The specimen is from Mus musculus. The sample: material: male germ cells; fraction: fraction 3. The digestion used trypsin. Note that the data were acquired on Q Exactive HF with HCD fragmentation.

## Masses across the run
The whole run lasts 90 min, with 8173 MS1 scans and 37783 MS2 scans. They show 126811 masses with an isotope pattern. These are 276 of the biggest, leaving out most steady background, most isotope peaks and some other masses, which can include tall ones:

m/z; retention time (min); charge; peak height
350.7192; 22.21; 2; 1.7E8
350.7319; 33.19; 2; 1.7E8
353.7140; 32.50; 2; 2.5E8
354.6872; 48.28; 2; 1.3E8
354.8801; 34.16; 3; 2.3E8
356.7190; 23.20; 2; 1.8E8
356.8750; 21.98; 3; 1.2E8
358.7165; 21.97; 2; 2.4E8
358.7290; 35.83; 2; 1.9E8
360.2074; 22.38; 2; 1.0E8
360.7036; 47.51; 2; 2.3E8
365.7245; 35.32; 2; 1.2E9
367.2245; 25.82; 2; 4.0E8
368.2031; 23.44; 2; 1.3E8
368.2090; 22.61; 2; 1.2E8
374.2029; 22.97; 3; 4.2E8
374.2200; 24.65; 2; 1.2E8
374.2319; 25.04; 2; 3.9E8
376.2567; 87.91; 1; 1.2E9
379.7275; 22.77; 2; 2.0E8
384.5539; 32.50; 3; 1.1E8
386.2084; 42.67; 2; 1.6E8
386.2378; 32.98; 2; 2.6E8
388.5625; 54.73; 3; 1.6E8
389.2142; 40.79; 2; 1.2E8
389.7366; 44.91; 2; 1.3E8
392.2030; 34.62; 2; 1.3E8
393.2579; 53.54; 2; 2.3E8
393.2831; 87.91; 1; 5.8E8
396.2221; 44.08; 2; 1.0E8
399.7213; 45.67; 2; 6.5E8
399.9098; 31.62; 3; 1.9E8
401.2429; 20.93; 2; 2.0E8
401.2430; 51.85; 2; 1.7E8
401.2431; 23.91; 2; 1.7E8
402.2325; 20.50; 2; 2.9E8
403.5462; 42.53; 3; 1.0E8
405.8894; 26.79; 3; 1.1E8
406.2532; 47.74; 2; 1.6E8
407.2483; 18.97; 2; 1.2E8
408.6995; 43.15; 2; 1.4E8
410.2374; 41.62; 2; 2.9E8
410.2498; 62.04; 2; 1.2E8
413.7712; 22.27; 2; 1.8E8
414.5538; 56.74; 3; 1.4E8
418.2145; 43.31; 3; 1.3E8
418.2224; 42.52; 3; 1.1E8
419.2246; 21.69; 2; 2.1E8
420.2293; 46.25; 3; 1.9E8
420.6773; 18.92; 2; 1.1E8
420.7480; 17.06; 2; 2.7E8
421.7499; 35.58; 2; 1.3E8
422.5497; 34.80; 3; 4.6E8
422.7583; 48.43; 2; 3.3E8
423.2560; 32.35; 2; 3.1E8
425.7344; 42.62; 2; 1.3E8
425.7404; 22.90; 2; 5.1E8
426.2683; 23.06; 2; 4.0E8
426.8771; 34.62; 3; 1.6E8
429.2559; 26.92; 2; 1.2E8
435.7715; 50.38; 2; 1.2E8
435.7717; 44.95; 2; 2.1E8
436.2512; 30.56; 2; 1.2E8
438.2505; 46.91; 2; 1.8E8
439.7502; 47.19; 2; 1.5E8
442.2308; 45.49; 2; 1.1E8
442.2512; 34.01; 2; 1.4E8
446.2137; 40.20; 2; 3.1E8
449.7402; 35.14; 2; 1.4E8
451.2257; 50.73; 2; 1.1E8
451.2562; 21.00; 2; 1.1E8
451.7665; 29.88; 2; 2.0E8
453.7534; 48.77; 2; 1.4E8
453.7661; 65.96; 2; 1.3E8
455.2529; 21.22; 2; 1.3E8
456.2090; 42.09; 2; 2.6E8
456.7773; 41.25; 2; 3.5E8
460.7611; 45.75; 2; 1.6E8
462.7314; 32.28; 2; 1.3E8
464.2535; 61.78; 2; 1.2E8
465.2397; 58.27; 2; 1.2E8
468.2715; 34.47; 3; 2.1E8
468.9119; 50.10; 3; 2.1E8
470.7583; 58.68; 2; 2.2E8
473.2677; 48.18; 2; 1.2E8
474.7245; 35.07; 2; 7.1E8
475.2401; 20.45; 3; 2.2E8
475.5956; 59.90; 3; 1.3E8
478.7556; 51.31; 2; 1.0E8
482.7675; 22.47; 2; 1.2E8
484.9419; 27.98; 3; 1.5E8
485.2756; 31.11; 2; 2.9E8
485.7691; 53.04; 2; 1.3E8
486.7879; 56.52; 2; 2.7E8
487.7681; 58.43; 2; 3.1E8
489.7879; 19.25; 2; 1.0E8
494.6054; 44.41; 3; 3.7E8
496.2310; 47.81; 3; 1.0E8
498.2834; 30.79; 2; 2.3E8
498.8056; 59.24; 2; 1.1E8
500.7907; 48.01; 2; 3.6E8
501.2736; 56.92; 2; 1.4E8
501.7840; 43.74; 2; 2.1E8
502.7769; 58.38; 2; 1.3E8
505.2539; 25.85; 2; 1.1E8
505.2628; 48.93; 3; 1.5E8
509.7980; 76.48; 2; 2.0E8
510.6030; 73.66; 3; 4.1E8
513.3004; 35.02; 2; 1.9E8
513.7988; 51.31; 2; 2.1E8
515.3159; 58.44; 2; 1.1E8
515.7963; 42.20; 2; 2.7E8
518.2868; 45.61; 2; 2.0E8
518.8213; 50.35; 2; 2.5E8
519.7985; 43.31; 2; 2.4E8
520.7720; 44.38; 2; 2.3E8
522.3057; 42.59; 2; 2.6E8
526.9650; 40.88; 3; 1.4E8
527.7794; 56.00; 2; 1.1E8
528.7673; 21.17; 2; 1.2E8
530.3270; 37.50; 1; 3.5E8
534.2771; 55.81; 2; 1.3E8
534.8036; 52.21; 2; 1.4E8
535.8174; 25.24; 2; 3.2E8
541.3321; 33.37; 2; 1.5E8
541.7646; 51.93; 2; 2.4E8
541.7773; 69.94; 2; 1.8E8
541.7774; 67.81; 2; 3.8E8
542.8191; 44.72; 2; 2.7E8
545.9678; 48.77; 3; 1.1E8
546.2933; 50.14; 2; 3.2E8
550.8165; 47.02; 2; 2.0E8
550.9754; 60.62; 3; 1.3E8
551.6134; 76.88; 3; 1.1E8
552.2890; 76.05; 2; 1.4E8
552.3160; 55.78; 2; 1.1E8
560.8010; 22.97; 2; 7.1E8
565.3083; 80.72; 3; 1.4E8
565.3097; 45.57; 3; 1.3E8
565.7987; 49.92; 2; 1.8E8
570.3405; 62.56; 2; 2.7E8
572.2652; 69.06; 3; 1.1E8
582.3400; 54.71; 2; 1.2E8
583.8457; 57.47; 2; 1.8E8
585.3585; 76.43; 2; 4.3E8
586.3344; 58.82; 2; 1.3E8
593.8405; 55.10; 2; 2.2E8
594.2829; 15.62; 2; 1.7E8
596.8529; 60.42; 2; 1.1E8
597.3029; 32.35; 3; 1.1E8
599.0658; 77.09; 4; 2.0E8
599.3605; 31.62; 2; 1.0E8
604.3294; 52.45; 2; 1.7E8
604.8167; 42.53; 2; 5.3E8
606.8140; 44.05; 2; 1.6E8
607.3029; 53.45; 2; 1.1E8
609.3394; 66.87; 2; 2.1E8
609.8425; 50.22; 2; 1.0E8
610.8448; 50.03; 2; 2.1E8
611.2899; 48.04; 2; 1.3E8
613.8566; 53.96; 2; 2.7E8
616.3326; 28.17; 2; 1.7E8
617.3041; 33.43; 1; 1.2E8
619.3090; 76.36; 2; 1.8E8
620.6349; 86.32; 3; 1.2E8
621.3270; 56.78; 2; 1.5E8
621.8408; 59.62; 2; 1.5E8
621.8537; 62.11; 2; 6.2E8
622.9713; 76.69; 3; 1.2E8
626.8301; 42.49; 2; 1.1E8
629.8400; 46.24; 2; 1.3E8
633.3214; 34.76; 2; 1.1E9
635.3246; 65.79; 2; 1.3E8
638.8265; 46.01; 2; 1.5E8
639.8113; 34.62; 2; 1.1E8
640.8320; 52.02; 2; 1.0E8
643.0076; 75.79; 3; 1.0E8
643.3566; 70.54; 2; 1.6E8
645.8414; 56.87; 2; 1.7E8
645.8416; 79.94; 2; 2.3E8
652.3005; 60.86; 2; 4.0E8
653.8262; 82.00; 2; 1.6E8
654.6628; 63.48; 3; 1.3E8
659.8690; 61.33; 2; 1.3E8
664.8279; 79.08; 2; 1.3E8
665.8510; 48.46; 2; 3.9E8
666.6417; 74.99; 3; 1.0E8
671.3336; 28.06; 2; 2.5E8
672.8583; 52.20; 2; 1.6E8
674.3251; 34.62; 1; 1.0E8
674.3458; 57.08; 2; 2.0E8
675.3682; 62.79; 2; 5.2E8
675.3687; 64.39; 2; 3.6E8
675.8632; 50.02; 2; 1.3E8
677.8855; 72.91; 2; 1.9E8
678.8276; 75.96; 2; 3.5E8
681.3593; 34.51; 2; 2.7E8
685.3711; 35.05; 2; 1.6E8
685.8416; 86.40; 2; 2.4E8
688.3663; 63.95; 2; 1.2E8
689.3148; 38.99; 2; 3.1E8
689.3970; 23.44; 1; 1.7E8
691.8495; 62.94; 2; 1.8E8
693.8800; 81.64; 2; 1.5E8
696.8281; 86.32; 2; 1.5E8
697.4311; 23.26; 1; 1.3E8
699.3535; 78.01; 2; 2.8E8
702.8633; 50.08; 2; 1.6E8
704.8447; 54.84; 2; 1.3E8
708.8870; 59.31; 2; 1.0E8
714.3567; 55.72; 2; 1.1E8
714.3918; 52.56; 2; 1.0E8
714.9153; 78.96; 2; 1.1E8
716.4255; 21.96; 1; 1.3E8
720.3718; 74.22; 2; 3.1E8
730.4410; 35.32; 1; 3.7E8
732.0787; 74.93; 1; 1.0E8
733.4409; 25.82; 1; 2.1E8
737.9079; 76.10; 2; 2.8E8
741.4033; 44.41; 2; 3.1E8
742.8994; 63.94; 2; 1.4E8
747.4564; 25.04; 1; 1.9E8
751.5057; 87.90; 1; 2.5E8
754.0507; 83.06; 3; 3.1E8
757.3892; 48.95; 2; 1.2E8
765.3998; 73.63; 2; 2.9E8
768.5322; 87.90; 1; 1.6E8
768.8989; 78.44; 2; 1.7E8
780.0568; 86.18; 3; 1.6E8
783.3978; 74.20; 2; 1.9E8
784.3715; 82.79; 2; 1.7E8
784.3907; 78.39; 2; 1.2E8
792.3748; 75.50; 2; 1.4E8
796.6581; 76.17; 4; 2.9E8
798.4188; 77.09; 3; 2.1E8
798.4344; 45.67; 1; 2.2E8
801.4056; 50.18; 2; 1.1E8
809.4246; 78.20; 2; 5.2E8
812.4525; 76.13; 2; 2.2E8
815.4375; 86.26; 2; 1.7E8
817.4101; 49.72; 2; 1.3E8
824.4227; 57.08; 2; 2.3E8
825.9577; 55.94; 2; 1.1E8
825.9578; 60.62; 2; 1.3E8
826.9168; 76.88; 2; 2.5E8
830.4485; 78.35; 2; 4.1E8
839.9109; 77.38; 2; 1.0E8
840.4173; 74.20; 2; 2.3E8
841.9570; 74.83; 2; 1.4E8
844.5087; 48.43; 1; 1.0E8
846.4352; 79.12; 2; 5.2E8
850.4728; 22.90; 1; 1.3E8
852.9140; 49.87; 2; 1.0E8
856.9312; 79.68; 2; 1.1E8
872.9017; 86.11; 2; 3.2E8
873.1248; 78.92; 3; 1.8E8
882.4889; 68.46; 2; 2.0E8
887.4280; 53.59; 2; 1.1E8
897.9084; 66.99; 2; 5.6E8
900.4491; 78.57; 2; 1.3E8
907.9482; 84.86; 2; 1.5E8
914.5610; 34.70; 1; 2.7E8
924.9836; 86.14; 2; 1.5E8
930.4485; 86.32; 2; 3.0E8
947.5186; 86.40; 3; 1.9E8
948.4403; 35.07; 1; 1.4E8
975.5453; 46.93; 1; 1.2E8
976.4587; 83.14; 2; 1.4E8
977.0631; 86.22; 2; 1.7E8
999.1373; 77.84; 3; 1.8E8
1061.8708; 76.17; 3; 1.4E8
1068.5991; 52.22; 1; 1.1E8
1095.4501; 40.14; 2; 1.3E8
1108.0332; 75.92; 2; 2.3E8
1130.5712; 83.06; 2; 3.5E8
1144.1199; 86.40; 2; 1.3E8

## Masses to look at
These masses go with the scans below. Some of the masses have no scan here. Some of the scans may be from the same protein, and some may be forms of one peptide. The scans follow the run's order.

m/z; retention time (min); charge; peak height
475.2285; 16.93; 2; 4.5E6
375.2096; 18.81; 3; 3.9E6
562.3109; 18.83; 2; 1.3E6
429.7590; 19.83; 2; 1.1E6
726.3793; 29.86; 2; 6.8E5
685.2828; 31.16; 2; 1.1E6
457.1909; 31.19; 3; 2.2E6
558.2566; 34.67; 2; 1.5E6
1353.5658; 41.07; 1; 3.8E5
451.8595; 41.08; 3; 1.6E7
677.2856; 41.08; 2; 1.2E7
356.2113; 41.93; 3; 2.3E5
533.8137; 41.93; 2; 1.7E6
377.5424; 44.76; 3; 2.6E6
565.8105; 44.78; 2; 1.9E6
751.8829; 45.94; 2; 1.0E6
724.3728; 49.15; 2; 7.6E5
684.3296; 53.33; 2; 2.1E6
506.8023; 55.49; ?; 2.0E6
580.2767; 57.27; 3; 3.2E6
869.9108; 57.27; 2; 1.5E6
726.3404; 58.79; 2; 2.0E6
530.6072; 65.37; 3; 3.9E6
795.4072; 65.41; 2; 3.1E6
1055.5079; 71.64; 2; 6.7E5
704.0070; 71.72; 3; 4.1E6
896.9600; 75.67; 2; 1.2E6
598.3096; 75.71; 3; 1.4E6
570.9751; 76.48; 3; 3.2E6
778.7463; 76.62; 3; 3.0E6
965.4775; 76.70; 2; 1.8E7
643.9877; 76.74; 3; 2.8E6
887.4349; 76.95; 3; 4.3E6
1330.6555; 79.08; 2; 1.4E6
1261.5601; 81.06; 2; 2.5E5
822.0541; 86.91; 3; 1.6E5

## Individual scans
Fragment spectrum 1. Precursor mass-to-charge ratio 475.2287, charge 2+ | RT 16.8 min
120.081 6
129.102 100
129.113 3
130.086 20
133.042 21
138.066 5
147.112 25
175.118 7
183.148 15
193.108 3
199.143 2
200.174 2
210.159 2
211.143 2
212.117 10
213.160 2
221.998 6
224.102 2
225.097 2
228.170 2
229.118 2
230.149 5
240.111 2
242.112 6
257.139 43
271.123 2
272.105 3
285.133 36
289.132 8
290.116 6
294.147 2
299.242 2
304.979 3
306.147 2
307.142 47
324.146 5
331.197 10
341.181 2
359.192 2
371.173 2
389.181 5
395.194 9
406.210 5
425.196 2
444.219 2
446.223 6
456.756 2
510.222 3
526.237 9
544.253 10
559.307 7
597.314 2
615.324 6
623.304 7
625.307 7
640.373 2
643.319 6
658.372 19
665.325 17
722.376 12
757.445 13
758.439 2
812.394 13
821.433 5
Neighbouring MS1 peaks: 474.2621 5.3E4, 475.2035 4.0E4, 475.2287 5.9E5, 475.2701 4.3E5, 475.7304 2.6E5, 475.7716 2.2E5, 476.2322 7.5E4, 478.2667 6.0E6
Fragment assignments:
147.112,y1 +K
307.142,y2 +C[+57.0215]
406.210,y3 +V
665.325,y6 +GTT
812.394,y7 +F
285.133,b2 +HF
544.253,b5 +GTT
643.319,b6 +V
129.102,y1-H2O
130.086,y1-NH3
289.132,y2-H2O
290.116,y2-NH3
389.181,y3-NH3
324.146,b3-H2O
425.196,b4-H2O
526.237,b5-H2O
625.307,b6-H2O
257.139,a2
615.324,a6
359.192,internal GTTV
120.081,F immonium
133.042,C(cam) immonium
Putative peptide: HFGTTVC[+57.0215]K
Chance of being right: 99%
From: N-acetyltransferase ESCO2 (Esco2, Q8CIB9)
Probably mixed in: KVVLDTM[+15.9949]K (2+), giving b2 228.170, y2 294.147, y3 395.194, y4 510.222, y5 623.304, y6 722.376

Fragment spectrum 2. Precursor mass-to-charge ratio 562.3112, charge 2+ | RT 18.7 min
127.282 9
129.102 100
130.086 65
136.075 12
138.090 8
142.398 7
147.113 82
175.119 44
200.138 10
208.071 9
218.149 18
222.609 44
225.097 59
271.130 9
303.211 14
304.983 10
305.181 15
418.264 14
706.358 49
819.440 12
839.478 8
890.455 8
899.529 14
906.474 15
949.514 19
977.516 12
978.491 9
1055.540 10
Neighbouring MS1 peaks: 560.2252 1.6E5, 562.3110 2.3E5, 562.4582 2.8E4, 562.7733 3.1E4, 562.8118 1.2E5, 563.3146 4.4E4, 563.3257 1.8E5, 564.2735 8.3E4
Fragment assignments:
147.113,y1 +K
218.149,y2 +A
305.181,y3 +S
418.264,y4 +L
899.529,y8
225.097,b2 +SH
706.358,b6
819.440,b7 +L
906.474,b8 +S
977.516,b9 +A
129.102,y1-H2O
130.086,y1-NH3
200.138,y2-H2O
949.514,a9
Putative peptide: SHLRPDLSAK
Chance of being right: 99%
From: BEN domain containing 2 (Bend2, A0A140LIQ5)

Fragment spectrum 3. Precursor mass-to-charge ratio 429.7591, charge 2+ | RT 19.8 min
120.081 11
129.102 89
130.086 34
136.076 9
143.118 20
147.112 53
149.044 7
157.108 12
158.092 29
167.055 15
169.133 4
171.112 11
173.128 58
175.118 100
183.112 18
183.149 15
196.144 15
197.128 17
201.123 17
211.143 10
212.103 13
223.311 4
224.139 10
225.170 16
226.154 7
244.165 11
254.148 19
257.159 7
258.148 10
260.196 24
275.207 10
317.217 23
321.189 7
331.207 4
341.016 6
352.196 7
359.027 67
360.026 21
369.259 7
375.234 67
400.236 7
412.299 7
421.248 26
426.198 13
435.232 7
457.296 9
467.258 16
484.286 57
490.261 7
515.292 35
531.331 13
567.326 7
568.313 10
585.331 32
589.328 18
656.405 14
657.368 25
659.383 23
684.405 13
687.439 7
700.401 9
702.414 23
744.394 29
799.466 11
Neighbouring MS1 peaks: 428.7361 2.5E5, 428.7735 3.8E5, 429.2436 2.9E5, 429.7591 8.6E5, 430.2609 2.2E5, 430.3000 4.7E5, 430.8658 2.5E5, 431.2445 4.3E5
Fragment assignments:
175.118,y1 +R
375.234,y3 +TV
490.261,y4 +D
589.328,y5 +V
702.414,y6 +L
369.259,b3 +RLV
484.286,b4 +D
585.331,b5 +T
684.405,b6 +V
157.108,y1-H2O
158.092,y1-NH3
257.159,y2-NH3
467.258,b4-NH3
567.326,b5-H2O
568.313,b5-NH3
656.405,a6
421.248,prec-NH3++
Putative peptide: RLVDTVR
Chance of being right: 99%
From: N-acetyltransferase ESCO2 (Esco2, Q8CIB9)

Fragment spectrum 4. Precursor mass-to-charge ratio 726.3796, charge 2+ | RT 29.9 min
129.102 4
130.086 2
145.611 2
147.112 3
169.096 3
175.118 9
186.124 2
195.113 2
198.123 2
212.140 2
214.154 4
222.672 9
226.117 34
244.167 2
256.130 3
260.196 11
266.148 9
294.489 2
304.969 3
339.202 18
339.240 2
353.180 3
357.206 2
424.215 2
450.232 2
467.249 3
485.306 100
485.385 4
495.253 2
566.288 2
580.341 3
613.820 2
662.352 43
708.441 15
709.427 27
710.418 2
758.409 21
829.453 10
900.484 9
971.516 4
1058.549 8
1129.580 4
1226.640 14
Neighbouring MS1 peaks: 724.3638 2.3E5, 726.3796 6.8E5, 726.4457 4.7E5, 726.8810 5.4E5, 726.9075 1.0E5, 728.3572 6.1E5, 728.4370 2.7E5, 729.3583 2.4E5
Fragment assignments:
175.118,y1 +R
758.409,y8
829.453,y9 +A
900.484,y10 +A
971.516,y11 +A
1058.549,y12 +S
1129.580,y13 +A
1226.640,y14 +P
613.820,y14++
662.352,y15++ +P
226.117,b3 +GAP
198.123,a3
266.148,internal APP
353.180,internal PPAS
424.215,internal PPASA
495.253,internal PPASAA
Putative peptide: GAPPASAAAPASGASLR
Chance of being right: 99%
From: Testis development-related protein (Tdrp, Q8C5P7)

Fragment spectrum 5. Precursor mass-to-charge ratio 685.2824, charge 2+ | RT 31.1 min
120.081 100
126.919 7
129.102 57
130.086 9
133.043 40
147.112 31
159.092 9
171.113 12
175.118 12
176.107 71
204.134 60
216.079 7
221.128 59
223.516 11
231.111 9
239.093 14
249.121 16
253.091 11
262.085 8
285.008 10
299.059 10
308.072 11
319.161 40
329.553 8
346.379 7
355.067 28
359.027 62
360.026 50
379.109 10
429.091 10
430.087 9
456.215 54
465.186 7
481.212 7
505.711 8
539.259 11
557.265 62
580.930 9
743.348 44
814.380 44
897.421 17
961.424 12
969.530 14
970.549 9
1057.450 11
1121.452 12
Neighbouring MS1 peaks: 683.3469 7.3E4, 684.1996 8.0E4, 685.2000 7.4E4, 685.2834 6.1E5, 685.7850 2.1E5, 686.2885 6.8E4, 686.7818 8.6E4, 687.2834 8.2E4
Fragment assignments:
147.112,y1 +K
204.134,y2 +G
319.161,y3 +D
456.215,y4 +H
557.265,y5 +T
743.348,y6 +W
814.380,y7 +A
961.424,y8 +M[+15.9949]
481.212,y8++
1121.452,y9 +C[+57.0215]
249.121,b2 +FT
129.102,y1-H2O
130.086,y1-NH3
539.259,y5-H2O
897.421,y8-CH4SO
1057.450,y9-CH4SO
231.111,b2-H2O
221.128,a2
253.091,internal HD
262.085,internal TC[+57.0215]
308.072,internal C[+57.0215]M[+15.9949]
379.109,internal C[+57.0215]M[+15.9949]A
120.081,F immonium
133.043,C(cam) immonium
159.092,W immonium
Putative peptide: FTC[+57.0215]M[+15.9949]AWTHDGK
Chance of being right: 99%
From: Prolyl endopeptidase (Prep, Q9QUR6)

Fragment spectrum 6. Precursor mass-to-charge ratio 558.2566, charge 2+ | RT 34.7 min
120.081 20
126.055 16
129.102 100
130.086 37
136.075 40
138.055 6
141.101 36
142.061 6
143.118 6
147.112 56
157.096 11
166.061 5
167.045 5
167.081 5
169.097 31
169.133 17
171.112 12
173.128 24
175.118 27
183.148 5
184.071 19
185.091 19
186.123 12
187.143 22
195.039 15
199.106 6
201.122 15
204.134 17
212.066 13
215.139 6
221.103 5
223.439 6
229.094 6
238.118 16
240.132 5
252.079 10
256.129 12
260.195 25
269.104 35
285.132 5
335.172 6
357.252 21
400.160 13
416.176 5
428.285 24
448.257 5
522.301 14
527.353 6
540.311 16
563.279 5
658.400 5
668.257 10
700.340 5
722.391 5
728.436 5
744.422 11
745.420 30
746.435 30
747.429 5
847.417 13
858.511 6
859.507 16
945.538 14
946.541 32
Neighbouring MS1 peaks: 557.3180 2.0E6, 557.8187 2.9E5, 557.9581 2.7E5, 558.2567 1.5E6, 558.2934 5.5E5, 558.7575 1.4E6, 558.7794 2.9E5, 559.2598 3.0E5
Fragment assignments: none made
Putative peptide: no confident match

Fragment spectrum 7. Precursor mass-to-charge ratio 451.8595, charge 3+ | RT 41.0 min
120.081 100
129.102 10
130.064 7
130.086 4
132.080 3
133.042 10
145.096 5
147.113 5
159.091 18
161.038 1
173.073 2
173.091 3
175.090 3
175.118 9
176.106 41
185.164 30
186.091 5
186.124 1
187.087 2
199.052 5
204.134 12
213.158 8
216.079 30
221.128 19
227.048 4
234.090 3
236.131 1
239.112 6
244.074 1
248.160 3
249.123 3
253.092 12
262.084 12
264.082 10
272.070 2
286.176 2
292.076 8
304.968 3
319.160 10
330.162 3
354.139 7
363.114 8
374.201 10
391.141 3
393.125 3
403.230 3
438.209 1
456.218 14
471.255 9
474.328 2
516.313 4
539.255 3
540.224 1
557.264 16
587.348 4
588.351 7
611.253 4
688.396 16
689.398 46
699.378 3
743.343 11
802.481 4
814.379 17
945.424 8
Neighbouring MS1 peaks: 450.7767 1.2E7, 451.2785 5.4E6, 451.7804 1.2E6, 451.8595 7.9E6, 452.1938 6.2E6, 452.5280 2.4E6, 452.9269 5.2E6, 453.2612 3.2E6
Compared with scan 5, the neutral mass is about 15.99 Da lighter. The peaks in common include that scan's b2, y1, y2, y3, y4, y5, y6 and y7. Shifted by that mass: scan 5's y8 to 945.424.
Fragment assignments:
147.113,y1 +K
204.134,y2 +G
319.160,y3 +D
456.218,y4 +H
557.264,y5 +T
743.343,y6 +W
814.379,y7 +A
945.424,y8 +M
249.123,b2 +FT
129.102,y1-H2O
130.086,y1-NH3
186.124,y2-H2O
438.209,y4-H2O
539.255,y5-H2O
391.141,b3-H2O
221.128,a2
354.139,internal THD
363.114,internal C[+57.0215]MA
393.125,internal TC[+57.0215]M
120.081,F immonium
133.042,C(cam) immonium
159.091,W immonium
Putative peptide: FTC[+57.0215]MAWTHDGK
Chance of being right: 99%
From: Prolyl endopeptidase (Prep, Q9QUR6)

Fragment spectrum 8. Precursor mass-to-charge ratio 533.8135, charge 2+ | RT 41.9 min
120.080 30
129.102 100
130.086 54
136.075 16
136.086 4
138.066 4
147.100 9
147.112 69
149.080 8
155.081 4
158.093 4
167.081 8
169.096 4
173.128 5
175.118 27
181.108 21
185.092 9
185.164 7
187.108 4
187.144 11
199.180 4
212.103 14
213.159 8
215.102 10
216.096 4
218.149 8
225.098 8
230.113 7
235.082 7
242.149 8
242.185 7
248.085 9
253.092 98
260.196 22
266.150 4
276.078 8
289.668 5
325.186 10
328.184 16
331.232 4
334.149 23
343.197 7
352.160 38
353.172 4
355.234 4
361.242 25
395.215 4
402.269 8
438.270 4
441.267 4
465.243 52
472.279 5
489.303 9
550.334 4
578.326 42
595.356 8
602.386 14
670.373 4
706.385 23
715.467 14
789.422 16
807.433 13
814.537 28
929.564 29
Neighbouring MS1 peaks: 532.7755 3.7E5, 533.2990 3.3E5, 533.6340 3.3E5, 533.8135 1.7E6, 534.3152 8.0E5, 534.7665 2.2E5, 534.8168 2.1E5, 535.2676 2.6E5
Fragment assignments:
147.112,y1 +K
260.196,y2 +L
361.242,y3 +T
489.303,y4 +Q
602.386,y5 +L
715.467,y6 +L
814.537,y7 +V
929.564,y8 +D
253.092,b2 +HD
352.160,b3 +V
465.243,b4 +L
578.326,b5 +L
289.668,b5++
706.385,b6 +Q
807.433,b7 +T
129.102,y1-H2O
130.086,y1-NH3
242.185,y2-H2O
472.279,y4-NH3
235.082,b2-H2O
334.149,b3-H2O
789.422,b7-H2O
395.215,b7-H2O++
225.098,a2
550.334,a5
185.164,internal VL-CO
187.108,internal DV-CO
212.103,internal QT-H2O
213.159,internal VL
215.102,internal DV
230.113,internal QT
242.149,internal LQ
325.186,internal LQT-H2O
328.184,internal DVL
343.197,internal LQT
355.234,internal LLQ
441.267,internal DVLL
Putative peptide: HDVLLQTLK
Chance of being right: 99%
From: Transport and Golgi organization protein 6 homolog (Tango6, Q8C3S2)

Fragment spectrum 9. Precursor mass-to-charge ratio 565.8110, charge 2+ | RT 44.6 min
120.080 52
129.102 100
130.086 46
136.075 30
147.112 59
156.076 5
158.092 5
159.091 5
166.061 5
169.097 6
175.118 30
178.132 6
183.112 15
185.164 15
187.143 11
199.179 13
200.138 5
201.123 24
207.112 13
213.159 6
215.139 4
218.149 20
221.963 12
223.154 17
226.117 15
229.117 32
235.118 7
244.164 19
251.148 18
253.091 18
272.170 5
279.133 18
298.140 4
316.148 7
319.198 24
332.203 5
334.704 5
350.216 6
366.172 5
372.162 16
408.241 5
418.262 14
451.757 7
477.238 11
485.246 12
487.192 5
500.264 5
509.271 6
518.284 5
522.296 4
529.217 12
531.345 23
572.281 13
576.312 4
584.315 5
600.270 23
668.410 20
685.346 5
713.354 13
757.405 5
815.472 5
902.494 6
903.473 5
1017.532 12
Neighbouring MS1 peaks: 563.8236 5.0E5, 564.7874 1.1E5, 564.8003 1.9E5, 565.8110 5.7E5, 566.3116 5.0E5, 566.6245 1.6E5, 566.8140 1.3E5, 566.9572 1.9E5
Fragment assignments:
147.112,y1 +K
218.149,y2 +A
319.198,y3 +T
418.262,y4 +V
531.345,y5 +L
668.410,y6 +H
334.704,y6++
815.472,y7 +F
408.241,y7++
902.494,y8 +S
451.757,y8++
1017.532,y9 +D
509.271,y9++
229.117,b2 +LD
316.148,b3 +S
600.270,b5 +FH
713.354,b6 +L
129.102,y1-H2O
130.086,y1-NH3
200.138,y2-H2O
500.264,y9-H2O++
298.140,b3-H2O
201.123,a2
572.281,a5
185.164,internal LV-CO
213.159,internal LV
223.154,internal HL-CO
251.148,internal HL
350.216,internal HLV
372.162,internal SFH
485.246,internal SFHL
487.192,internal DSFH
120.080,F immonium
Putative peptide: LDSFHLVTAK
Chance of being right: 99%
From: BEN domain containing 2 (Bend2, A0A140LIQ5)

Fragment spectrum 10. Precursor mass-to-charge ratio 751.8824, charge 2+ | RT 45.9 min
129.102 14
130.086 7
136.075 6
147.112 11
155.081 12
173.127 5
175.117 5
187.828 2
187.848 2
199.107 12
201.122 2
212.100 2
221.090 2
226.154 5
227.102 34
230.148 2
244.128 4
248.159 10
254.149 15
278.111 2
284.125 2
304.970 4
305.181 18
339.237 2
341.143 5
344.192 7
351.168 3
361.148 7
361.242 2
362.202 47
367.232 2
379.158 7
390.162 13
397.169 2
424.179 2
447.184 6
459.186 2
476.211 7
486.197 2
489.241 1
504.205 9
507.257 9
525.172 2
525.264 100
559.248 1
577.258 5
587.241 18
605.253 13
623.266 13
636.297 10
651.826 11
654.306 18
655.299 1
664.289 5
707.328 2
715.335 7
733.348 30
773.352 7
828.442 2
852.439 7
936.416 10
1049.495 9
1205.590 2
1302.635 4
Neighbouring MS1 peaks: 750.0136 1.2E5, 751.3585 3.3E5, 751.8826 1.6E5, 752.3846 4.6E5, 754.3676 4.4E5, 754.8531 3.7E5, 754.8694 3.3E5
Fragment assignments:
147.112,y1 +K
248.159,y2 +T
361.242,y3 +L
636.297,y5 +C[+57.0215]D
773.352,y6 +H
936.416,y7 +Y
1049.495,y8 +I
1205.590,y10 +GV
1302.635,y11 +P
651.826,y11++
201.122,b2 +LS
129.102,y1-H2O
130.086,y1-NH3
230.148,y2-H2O
173.127,a2
254.149,internal PGV
367.232,internal PGVI
136.075,Y immonium
Putative peptide: LSPGVIYHC[+57.0215]DLTK
Chance of being right: 99%
From: Prolyl endopeptidase (Prep, Q9QUR6)

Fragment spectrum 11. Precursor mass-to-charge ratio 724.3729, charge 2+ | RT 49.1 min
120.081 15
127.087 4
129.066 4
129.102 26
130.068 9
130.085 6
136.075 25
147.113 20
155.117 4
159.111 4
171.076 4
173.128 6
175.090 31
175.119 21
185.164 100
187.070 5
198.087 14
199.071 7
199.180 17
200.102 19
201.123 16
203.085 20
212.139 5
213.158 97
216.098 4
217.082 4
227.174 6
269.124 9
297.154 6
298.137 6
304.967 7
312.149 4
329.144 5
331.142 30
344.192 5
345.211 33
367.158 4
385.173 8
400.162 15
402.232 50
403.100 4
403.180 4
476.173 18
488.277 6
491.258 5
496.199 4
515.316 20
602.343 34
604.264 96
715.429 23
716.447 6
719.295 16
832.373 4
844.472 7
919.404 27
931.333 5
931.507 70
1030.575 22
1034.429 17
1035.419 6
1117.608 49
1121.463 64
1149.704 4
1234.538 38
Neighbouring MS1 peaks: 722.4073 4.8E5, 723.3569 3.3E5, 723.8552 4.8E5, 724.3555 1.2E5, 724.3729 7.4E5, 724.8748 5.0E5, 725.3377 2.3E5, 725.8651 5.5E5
Fragment assignments:
147.113,y1 +K
345.211,y3 +PT
402.232,y4 +G
515.316,y5 +L
602.343,y6 +S
715.429,y7 +L
844.472,y8 +E
931.507,y9 +S
1030.575,y10 +V
1117.608,y11 +S
203.085,b2 +MA
331.142,b3 +Q
604.264,b6 +SVS
129.102,y1-H2O
130.085,y1-NH3
400.162,b4-H2O
175.090,a2
173.128,internal LS-CO
198.087,internal QS-H2O
199.071,internal SE-H2O
200.102,internal AQ
201.123,internal LS
216.098,internal QS
217.082,internal SE
403.180,internal SVSE
Putative peptide: MAQSVSELSLGPTK
Chance of being right: 99%
From: Zinc finger FYVE domain-containing protein 1 (Zfyve1, Q810J8)

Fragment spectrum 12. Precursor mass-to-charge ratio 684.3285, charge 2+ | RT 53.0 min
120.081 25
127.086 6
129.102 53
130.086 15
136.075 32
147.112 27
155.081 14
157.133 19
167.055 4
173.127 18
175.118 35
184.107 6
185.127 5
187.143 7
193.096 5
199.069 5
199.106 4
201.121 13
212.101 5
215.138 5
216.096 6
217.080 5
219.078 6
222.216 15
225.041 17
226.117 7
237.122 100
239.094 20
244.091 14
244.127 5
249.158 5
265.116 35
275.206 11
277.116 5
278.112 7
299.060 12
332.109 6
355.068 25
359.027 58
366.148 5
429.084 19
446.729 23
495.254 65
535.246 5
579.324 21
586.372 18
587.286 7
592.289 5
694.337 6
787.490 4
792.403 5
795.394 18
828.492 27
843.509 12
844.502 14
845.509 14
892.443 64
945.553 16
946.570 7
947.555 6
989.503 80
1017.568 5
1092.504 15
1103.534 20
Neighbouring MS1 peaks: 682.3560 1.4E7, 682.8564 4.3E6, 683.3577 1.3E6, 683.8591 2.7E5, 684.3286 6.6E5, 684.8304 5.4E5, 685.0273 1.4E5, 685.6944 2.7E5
Fragment assignments:
175.118,y1 +R
579.324,y5
694.337,y6 +D
795.394,y7 +T
892.443,y8 +P
446.729,y8++
989.503,y9 +P
495.254,y9++
1103.534,y10 +N
265.116,b2 +TY
237.122,a2
184.107,internal NP-CO
199.069,internal TD-H2O
199.106,internal PT
212.101,internal NP
217.080,internal TD
278.112,internal YN
120.081,F immonium
136.075,Y immonium
Putative peptide: TYNPPTDFSGLR
Chance of being right: 99%
From: Zinc finger FYVE domain-containing protein 1 (Zfyve1, Q810J8)

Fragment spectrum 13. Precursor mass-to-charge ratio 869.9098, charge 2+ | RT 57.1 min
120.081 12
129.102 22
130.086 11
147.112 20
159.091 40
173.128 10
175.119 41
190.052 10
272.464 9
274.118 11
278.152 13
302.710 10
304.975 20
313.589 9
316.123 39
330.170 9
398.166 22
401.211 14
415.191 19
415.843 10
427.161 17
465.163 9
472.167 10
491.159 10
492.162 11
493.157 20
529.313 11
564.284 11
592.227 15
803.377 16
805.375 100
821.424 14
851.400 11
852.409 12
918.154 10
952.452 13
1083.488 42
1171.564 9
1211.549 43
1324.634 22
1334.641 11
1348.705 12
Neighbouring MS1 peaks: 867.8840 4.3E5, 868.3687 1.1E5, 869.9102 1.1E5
Fragment assignments:
175.119,y1 +R
401.211,y3 +PE
529.313,y4 +K
821.424,y6 +YE
952.452,y7 +M
1083.488,y8 +M
1211.549,y9 +Q
1324.634,y10 +L
316.123,b4
415.191,b5 +V
398.166,b5-NH3
Putative peptide: SGGNVLQMMYEKPER
Chance of being right: 99%
From: Deoxycytidine kinase (Dck, P43346)

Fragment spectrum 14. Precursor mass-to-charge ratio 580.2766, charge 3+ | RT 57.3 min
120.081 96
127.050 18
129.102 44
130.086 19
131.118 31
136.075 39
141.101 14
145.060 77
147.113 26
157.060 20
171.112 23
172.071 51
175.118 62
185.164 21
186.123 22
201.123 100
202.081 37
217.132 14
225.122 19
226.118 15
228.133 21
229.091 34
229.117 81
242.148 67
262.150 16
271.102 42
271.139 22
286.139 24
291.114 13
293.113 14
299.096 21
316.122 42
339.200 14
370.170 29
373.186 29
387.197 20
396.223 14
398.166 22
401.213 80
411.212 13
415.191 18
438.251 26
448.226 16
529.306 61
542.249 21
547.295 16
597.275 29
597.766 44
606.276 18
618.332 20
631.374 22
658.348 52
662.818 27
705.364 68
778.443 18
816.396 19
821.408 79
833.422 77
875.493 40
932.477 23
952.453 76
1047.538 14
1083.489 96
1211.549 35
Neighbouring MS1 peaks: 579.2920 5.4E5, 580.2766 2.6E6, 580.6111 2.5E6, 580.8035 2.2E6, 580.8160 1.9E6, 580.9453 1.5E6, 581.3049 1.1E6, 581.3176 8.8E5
Same neutral mass as scan 13, at another charge and at about the same time. Recurring here: scan 13's b5, y1, y3, y4, y6, y7, y8 and y9.
Fragment assignments:
175.118,y1 +R
401.213,y3 +PE
529.306,y4 +K
658.348,y5 +E
821.408,y6 +Y
411.212,y6++
952.453,y7 +M
1083.489,y8 +M
542.249,y8++
1211.549,y9 +Q
606.276,y9++
662.818,y10++ +L
145.060,b2 +SG
202.081,b3 +G
316.122,b4 +N
415.191,b5 +V
597.275,y9-H2O++
597.766,y9-NH3++
127.050,b2-H2O
299.096,b4-NH3
398.166,b5-NH3
387.197,a5
172.071,internal GN
229.091,internal GGN
242.148,internal LQ
271.139,internal GNV
293.113,internal YE
373.186,internal LQM
136.075,Y immonium
Putative peptide: SGGNVLQMMYEKPER
Chance of being right: 99%
From: Deoxycytidine kinase (Dck, P43346)
Probably mixed in: LGDPFQATLAK (2+), giving y1 147.113, b2 171.112, b3 286.139, y6 631.374, y7 778.443, y8 875.493, y10 1047.538

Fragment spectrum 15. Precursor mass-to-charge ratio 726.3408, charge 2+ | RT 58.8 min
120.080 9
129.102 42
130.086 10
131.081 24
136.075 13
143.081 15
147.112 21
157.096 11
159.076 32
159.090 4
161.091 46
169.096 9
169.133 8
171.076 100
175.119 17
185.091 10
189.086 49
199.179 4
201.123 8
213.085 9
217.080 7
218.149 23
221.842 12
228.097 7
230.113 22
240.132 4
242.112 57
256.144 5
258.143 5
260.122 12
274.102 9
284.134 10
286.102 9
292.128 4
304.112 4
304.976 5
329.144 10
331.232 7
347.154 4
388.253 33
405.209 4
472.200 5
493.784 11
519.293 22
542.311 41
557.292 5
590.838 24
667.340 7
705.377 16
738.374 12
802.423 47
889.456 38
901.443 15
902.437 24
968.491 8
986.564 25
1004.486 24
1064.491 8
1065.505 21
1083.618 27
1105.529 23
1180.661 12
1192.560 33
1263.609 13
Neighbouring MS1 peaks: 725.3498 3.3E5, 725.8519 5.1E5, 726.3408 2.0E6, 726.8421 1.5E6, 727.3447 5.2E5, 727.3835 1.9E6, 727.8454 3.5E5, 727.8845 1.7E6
Fragment assignments:
147.112,y1 +K
218.149,y2 +A
331.232,y3 +L
388.253,y4 +G
519.293,y5 +M
705.377,y6 +W
802.423,y7 +P
889.456,y8 +S
1004.486,y9 +D
1105.529,y10 +T
1192.560,y11 +S
1263.609,y12 +A
189.086,b2 +TS
260.122,b3 +A
347.154,b4 +S
129.102,y1-H2O
130.086,y1-NH3
201.123,y2-NH3
171.076,b2-H2O
242.112,b3-H2O
329.144,b4-H2O
161.091,a2
131.081,internal SA-CO
157.096,internal SP-CO
159.076,internal SA
185.091,internal SP
217.080,internal TD
286.102,internal STD-H2O
304.112,internal STD
472.200,internal PWMG
159.090,W immonium
Putative peptide: TSASTDSPWMGLAK
Chance of being right: 99%
From: Zinc finger FYVE domain-containing protein 1 (Zfyve1, Q810J8)

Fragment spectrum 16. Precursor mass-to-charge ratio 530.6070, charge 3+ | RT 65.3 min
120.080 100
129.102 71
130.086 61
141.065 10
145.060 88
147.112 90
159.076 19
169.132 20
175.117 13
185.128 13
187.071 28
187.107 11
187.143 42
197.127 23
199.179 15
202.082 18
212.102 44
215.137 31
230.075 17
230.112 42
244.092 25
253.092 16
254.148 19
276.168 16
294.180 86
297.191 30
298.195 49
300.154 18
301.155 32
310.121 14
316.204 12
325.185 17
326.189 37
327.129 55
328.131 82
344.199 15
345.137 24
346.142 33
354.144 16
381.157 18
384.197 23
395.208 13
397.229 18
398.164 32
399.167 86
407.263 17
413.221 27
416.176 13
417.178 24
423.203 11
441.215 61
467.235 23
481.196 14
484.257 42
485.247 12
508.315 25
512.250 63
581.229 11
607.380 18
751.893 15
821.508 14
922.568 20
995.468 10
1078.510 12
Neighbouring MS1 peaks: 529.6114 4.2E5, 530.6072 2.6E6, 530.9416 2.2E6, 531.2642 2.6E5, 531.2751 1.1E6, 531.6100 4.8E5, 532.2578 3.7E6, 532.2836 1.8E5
Fragment assignments:
147.112,y1 +K
294.180,y2 +F
407.263,y3 +L
508.315,y4 +T
607.380,y5 +V
821.508,y7 +TL
922.568,y8 +T
751.893,y14++
145.060,b2 +SG
202.082,b3 +G
416.176,b5 +DV
129.102,y1-H2O
130.086,y1-NH3
276.168,y2-H2O
398.164,b5-H2O
230.075,internal GGD
120.080,F immonium
Putative peptide: SGGDVDHTTLVTLFK
Chance of being right: 99%
From: Caspase-2 (Casp2, P29594)

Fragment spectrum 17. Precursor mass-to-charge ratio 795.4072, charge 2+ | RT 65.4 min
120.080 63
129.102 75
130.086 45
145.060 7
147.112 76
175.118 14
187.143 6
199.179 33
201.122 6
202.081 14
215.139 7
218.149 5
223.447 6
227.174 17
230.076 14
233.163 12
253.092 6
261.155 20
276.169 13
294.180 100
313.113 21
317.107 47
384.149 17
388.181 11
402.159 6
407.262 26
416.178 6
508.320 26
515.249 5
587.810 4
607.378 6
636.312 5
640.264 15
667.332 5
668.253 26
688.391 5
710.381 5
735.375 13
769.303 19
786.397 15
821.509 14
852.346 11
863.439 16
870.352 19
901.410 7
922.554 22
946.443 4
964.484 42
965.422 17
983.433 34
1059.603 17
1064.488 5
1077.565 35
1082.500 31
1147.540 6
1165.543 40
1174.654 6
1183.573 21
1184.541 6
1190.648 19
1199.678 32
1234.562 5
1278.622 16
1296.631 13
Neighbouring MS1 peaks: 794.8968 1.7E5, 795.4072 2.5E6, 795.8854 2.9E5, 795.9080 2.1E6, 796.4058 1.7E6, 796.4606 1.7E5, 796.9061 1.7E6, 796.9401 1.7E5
The same neutral mass as scan 16, in a different charge state and at about the same time. Shared peaks include that scan's b5, y1, y2, y3, y4, y5, y7 and y8.
Fragment assignments:
147.112,y1 +K
294.180,y2 +F
407.262,y3 +L
508.320,y4 +T
607.378,y5 +V
821.509,y7 +TL
922.554,y8 +T
1059.603,y9 +H
1174.654,y10 +D
145.060,b2 +SG
202.081,b3 +G
317.107,b4 +D
416.178,b5 +V
668.253,b7 +DH
769.303,b8 +T
870.352,b9 +T
983.433,b10 +L
1082.500,b11 +V
1183.573,b12 +T
1296.631,b13 +L
129.102,y1-H2O
130.086,y1-NH3
276.169,y2-H2O
852.346,b9-H2O
965.422,b10-H2O
1064.488,b11-H2O
1165.543,b12-H2O
1278.622,b13-H2O
388.181,a5
640.264,a7
786.397,prec-H2O++
187.143,internal TL-CO
201.122,internal VT
215.139,internal TL
253.092,internal DH
120.080,F immonium
Putative peptide: SGGDVDHTTLVTLFK
Chance of being right: 99%
From: Caspase-2 (Casp2, P29594)
Probably mixed in: DNTALLTQVQTTMR (2+), giving y1 175.118, b2 230.076, b4 402.159, y5 636.312, y6 735.375, y7 863.439, y8 964.484, y9 1077.565, y10 1190.648

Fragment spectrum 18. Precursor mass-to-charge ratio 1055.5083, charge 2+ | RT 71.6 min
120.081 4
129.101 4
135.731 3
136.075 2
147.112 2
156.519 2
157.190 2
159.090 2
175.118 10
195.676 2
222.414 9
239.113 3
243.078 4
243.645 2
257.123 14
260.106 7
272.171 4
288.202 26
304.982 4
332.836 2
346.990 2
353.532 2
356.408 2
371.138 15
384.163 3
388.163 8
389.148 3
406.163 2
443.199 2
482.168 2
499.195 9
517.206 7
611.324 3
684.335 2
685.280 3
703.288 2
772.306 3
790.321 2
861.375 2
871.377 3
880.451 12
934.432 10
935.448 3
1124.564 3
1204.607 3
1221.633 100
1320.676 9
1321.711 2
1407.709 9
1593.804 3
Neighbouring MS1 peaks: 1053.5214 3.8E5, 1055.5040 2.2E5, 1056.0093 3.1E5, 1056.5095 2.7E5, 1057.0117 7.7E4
Fragment assignments:
175.118,y1 +R
288.202,y2 +I
684.335,y6
880.451,y8 +PV
1124.564,y10 +PF
1221.633,y11 +P
611.324,y11++
1593.804,y14 +WSV
389.148,b3 +EMQ
517.206,b4 +Q
703.288,b5 +W
790.321,b6 +S
1204.607,y11-NH3
243.078,b2-H2O
371.138,b3-H2O
499.195,b4-H2O
685.280,b5-H2O
772.306,b6-H2O
871.377,b7-H2O
257.123,internal QQ
260.106,internal MQ
388.163,internal MQQ
443.199,internal QQW
120.081,F immonium
159.090,W immonium
Putative peptide: EMQQWSVPPFPVSGHDIR
Chance of being right: 99%
From: CCA tRNA nucleotidyltransferase 1, mitochondrial (Trnt1, Q8K1J6)

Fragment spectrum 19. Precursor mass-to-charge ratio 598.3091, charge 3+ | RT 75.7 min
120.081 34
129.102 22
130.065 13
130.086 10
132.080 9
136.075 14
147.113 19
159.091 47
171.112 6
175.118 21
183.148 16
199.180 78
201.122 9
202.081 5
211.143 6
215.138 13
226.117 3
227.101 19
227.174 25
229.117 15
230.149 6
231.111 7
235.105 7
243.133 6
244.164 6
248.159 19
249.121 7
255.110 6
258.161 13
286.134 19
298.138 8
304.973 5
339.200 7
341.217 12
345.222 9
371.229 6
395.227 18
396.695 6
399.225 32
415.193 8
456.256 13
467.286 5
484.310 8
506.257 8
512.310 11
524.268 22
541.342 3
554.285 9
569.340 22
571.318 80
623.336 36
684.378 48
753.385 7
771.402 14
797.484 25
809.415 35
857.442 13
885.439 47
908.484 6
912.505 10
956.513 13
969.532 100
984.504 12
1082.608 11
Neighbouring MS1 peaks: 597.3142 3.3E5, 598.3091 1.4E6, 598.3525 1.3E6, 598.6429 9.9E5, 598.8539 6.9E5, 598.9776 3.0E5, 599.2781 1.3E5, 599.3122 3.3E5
Fragment assignments:
147.113,y1 +K
248.159,y2 +T
395.227,y3 +F
524.268,y4 +E
623.336,y5 +V
809.415,y6 +W
908.484,y7 +V
456.256,b4
569.340,b5 +L
771.402,b7 +DS
885.439,b8 +N
984.504,b9 +V
129.102,y1-H2O
130.086,y1-NH3
230.149,y2-H2O
506.257,y4-H2O
396.695,y6-NH3++
753.385,b7-H2O
541.342,a5
857.442,a8
956.513,a9
415.193,internal WVE
120.081,F immonium
159.091,W immonium
Putative peptide: RIEGLDSNVWVEFTK
Chance of being right: 99%
From: Kynurenine--oxoglutarate transaminase 3 (Kyat3, Q71RI9)

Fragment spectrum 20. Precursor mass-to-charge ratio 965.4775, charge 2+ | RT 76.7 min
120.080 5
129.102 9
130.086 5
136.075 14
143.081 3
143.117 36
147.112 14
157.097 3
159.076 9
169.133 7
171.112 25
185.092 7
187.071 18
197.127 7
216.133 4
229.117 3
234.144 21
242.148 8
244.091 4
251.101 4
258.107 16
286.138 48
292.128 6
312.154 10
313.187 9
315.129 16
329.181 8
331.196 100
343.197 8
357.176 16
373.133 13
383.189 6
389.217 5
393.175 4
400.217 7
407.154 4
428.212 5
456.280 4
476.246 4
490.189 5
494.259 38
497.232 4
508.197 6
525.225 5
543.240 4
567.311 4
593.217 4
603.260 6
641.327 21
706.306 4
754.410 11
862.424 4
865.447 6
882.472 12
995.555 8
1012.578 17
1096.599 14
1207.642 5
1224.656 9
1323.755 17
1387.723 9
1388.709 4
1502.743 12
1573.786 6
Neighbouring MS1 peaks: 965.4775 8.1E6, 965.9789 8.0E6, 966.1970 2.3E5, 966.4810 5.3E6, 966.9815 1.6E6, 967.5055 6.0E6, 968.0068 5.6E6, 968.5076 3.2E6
Fragment assignments:
147.112,y1 +K
234.144,y2 +S
331.196,y3 +P
494.259,y4 +Y
641.327,y5 +F
754.410,y6 +I
882.472,y7 +Q
995.555,y8 +I
1096.599,y9 +T
1224.656,y10 +Q
1387.723,y11 +Y
1502.743,y12 +D
1573.786,y13 +A
171.112,b2 +GI
286.138,b3 +D
357.176,b4 +A
428.212,b5 +A
543.240,b6 +D
706.306,b7 +Y
129.102,y1-H2O
130.086,y1-NH3
216.133,y2-H2O
313.187,y3-H2O
476.246,y4-H2O
865.447,y7-NH3
1207.642,y10-NH3
525.225,b6-H2O
143.117,a2
329.181,a4
400.217,a5
143.081,internal AA
157.097,internal PS-CO
159.076,internal DA-CO
185.092,internal PS
187.071,internal DA
229.117,internal ID
242.148,internal IQ
258.107,internal DAA
292.128,internal YQ
343.197,internal QTI
373.133,internal DAAD
389.217,internal QIF
393.175,internal YQT
407.154,internal DYQ
456.280,internal TIQI
120.080,F immonium
136.075,Y immonium
Putative peptide: GIDAADYQTIQIFYPSK
Chance of being right: 99%
From: Prolyl endopeptidase (Prep, Q9QUR6)

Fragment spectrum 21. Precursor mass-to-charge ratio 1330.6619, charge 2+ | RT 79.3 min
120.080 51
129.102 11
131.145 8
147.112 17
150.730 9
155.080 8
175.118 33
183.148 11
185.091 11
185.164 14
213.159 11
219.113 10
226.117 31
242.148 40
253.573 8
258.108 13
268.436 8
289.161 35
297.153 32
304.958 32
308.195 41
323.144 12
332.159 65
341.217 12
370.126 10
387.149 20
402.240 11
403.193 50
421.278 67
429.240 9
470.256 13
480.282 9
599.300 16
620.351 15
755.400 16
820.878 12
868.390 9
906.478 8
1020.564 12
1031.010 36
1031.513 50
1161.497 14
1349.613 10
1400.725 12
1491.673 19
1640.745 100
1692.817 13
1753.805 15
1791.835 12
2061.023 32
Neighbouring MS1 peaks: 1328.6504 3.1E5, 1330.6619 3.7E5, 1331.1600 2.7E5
Fragment assignments:
147.112,y1 +K
480.282,y4 +SFV
755.400,y6 +FQ
1349.613,y12
1640.745,y15 +PGH
820.878,y15++
1753.805,y16 +L
2061.023,y19 +PPL
1031.010,y19++
213.159,b2 +VL
341.217,b3 +Q
470.256,b4 +E
599.300,b5 +E
906.478,b8 +PPL
129.102,y1-H2O
185.164,a2
308.195,internal PPL
387.149,internal QEE
421.278,internal PPLL
120.080,F immonium
1031.513,y19++ M+1
Putative peptide: VLQEEPPLLPGHMGFSGDFQSFVK picked at isotope +1
Chance of being right: 90%
From: Dual specificity mitogen-activated protein kinase kinase 7 (Map2k7, Q8CE90)

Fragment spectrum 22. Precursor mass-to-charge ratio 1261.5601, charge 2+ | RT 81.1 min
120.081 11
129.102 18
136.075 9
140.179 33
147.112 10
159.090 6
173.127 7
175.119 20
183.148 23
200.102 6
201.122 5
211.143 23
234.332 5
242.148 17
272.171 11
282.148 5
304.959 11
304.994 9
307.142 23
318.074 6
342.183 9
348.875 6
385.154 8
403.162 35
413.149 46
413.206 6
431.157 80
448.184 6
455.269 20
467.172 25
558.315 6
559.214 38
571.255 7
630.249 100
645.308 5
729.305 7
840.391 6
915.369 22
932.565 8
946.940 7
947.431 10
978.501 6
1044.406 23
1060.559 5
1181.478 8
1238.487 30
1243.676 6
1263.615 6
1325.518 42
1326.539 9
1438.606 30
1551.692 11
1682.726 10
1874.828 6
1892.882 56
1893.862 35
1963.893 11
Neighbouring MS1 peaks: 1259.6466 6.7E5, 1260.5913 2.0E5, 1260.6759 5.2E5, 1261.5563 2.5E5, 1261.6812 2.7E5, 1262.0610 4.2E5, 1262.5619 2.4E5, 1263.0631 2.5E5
Fragment assignments:
147.112,y1 +K
307.142,y2 +C[+57.0215]
467.172,y3 +C[+57.0215]
729.305,y5 +VY
915.369,y7 +GE
1044.406,y8 +E
1181.478,y9 +H
1238.487,y10 +G
1325.518,y11 +S
1438.606,y12 +L
1551.692,y13 +L
1682.726,y14 +M
1963.893,y17 +API
318.074,b3 +C[+39.9949]SS
431.157,b4 +L
559.214,b5 +Q
630.249,b6 +A
840.391,b8 +PI
1892.882,b18
946.940,b18++
129.102,y1-H2O
413.149,b4-H2O
403.162,a4
173.127,internal SL-CO
183.148,internal PI-CO
200.102,internal QA
201.122,internal SL
211.143,internal PI
242.148,internal LQ
342.183,internal PIM
455.269,internal PIML
136.075,Y immonium
Putative peptide: C[+39.9949]SSLQAPIMLLSGHEGEVYC[+57.0215]C[+57.0215]K
Chance of being right: 70%
From: U5 small nuclear ribonucleoprotein 40 kDa protein (Snrnp40, Q6PE01), if the peptide is right

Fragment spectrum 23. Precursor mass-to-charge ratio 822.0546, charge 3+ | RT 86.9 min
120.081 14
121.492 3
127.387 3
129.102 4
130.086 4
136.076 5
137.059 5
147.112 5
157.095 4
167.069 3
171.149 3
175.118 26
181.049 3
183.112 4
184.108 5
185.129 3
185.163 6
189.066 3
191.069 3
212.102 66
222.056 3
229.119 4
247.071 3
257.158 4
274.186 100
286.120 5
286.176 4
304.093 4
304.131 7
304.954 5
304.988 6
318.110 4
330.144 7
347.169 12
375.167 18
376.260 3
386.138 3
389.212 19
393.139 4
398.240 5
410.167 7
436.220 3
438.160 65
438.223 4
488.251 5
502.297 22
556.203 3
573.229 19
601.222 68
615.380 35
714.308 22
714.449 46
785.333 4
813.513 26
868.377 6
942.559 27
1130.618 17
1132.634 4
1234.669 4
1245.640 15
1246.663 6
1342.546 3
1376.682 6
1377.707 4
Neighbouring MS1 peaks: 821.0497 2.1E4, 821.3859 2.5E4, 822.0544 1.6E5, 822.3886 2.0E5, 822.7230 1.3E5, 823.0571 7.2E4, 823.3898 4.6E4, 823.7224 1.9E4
Fragment assignments:
175.118,y1 +R
274.186,y2 +V
389.212,y3 +D
502.297,y4 +L
615.380,y5 +I
714.449,y6 +V
813.513,y7 +V
942.559,y8 +E
1130.618,y10 +GM
1245.640,y11 +D
1376.682,y12 +M
438.160,b4
601.222,b5 +Y
714.308,b6 +L
785.333,b7 +A
257.158,y2-NH3
868.377,b8-H2O
410.167,a4
573.229,a5
184.108,internal PN-CO
185.129,internal LA
189.066,internal GM
212.102,internal PN
229.119,internal EV
247.071,internal MD
286.120,internal ATM-H2O
286.176,internal LAT
304.093,internal MDG
304.131,internal ATM
318.110,internal AMD
375.167,internal PNY
488.251,internal PNYL
136.076,Y immonium
Putative peptide: [-17.0265]-QDPNYLATMAMDGMEVVILDVR
Chance of being right: 99%
From: DDB1- and CUL4-associated factor 7 (Dcaf7, P61963)

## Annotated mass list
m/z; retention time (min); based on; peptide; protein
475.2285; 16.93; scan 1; HFGTTVC[+57.0215]K; Esco2
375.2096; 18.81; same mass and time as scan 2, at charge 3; SHLRPDLSAK; Bend2
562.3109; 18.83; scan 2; SHLRPDLSAK; Bend2
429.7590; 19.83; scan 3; RLVDTVR; Esco2
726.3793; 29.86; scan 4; GAPPASAAAPASGASLR; Tdrp
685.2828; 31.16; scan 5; FTC[+57.0215]M[+15.9949]AWTHDGK; Prep
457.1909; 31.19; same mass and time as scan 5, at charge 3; FTC[+57.0215]M[+15.9949]AWTHDGK; Prep
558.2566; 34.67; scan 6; unknown; -
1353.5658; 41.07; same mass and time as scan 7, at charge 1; FTC[+57.0215]MAWTHDGK; Prep
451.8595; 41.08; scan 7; FTC[+57.0215]MAWTHDGK; Prep
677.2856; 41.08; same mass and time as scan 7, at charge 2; FTC[+57.0215]MAWTHDGK; Prep
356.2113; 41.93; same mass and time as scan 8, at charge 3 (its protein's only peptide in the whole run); HDVLLQTLK; Tango6 (rests on one peptide)
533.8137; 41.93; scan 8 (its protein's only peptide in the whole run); HDVLLQTLK; Tango6 (rests on one peptide)
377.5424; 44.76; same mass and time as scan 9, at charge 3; LDSFHLVTAK; Bend2
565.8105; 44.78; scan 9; LDSFHLVTAK; Bend2
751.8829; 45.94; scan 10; LSPGVIYHC[+57.0215]DLTK; Prep
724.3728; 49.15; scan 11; MAQSVSELSLGPTK; Zfyve1
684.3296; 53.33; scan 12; TYNPPTDFSGLR; Zfyve1
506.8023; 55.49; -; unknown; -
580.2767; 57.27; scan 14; SGGNVLQMMYEKPER; Dck
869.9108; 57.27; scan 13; SGGNVLQMMYEKPER; Dck
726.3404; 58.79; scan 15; TSASTDSPWMGLAK; Zfyve1
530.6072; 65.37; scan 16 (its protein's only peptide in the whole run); SGGDVDHTTLVTLFK; Casp2 (rests on one peptide)
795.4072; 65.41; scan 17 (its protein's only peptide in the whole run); SGGDVDHTTLVTLFK; Casp2 (rests on one peptide)
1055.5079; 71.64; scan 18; EMQQWSVPPFPVSGHDIR; Trnt1
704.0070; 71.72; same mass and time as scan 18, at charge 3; EMQQWSVPPFPVSGHDIR; Trnt1
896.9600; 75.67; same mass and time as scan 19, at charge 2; RIEGLDSNVWVEFTK; Kyat3
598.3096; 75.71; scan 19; RIEGLDSNVWVEFTK; Kyat3
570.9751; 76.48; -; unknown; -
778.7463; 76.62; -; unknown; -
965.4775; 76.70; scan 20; GIDAADYQTIQIFYPSK; Prep
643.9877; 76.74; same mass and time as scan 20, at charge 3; GIDAADYQTIQIFYPSK; Prep
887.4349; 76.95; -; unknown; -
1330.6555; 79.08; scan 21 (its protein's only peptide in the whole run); VLQEEPPLLPGHMGFSGDFQSFVK picked at isotope +1; Map2k7 (rests on one peptide)
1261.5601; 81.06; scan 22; C[+39.9949]SSLQAPIMLLSGHEGEVYC[+57.0215]C[+57.0215]K (uncertain); Snrnp40, if the peptide is right
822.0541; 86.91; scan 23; [-17.0265]-QDPNYLATMAMDGMEVVILDVR; Dcaf7

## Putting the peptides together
- Scans 1 and 3: 2 peptides of N-acetyltransferase ESCO2 (Esco2, Q8CIB9). These scans cover residues 380-387 and 543-549 of its 592 residues.
- Scans 2 and 9: 2 peptides of BEN domain containing 2 (Bend2, A0A140LIQ5). These scans cover residues 459-468 and 640-649 of its 728 residues.
- Scans 5, 7, 10 and 20: 3 peptides of Prolyl endopeptidase (Prep, Q9QUR6). These scans cover residues 173-183, 402-414 and 429-445 of its 710 residues.
- Scans 11, 12 and 15: 3 peptides of Zinc finger FYVE domain-containing protein 1 (Zfyve1, Q810J8). These scans cover residues 364-375, 488-501 and 567-580 of its 777 residues.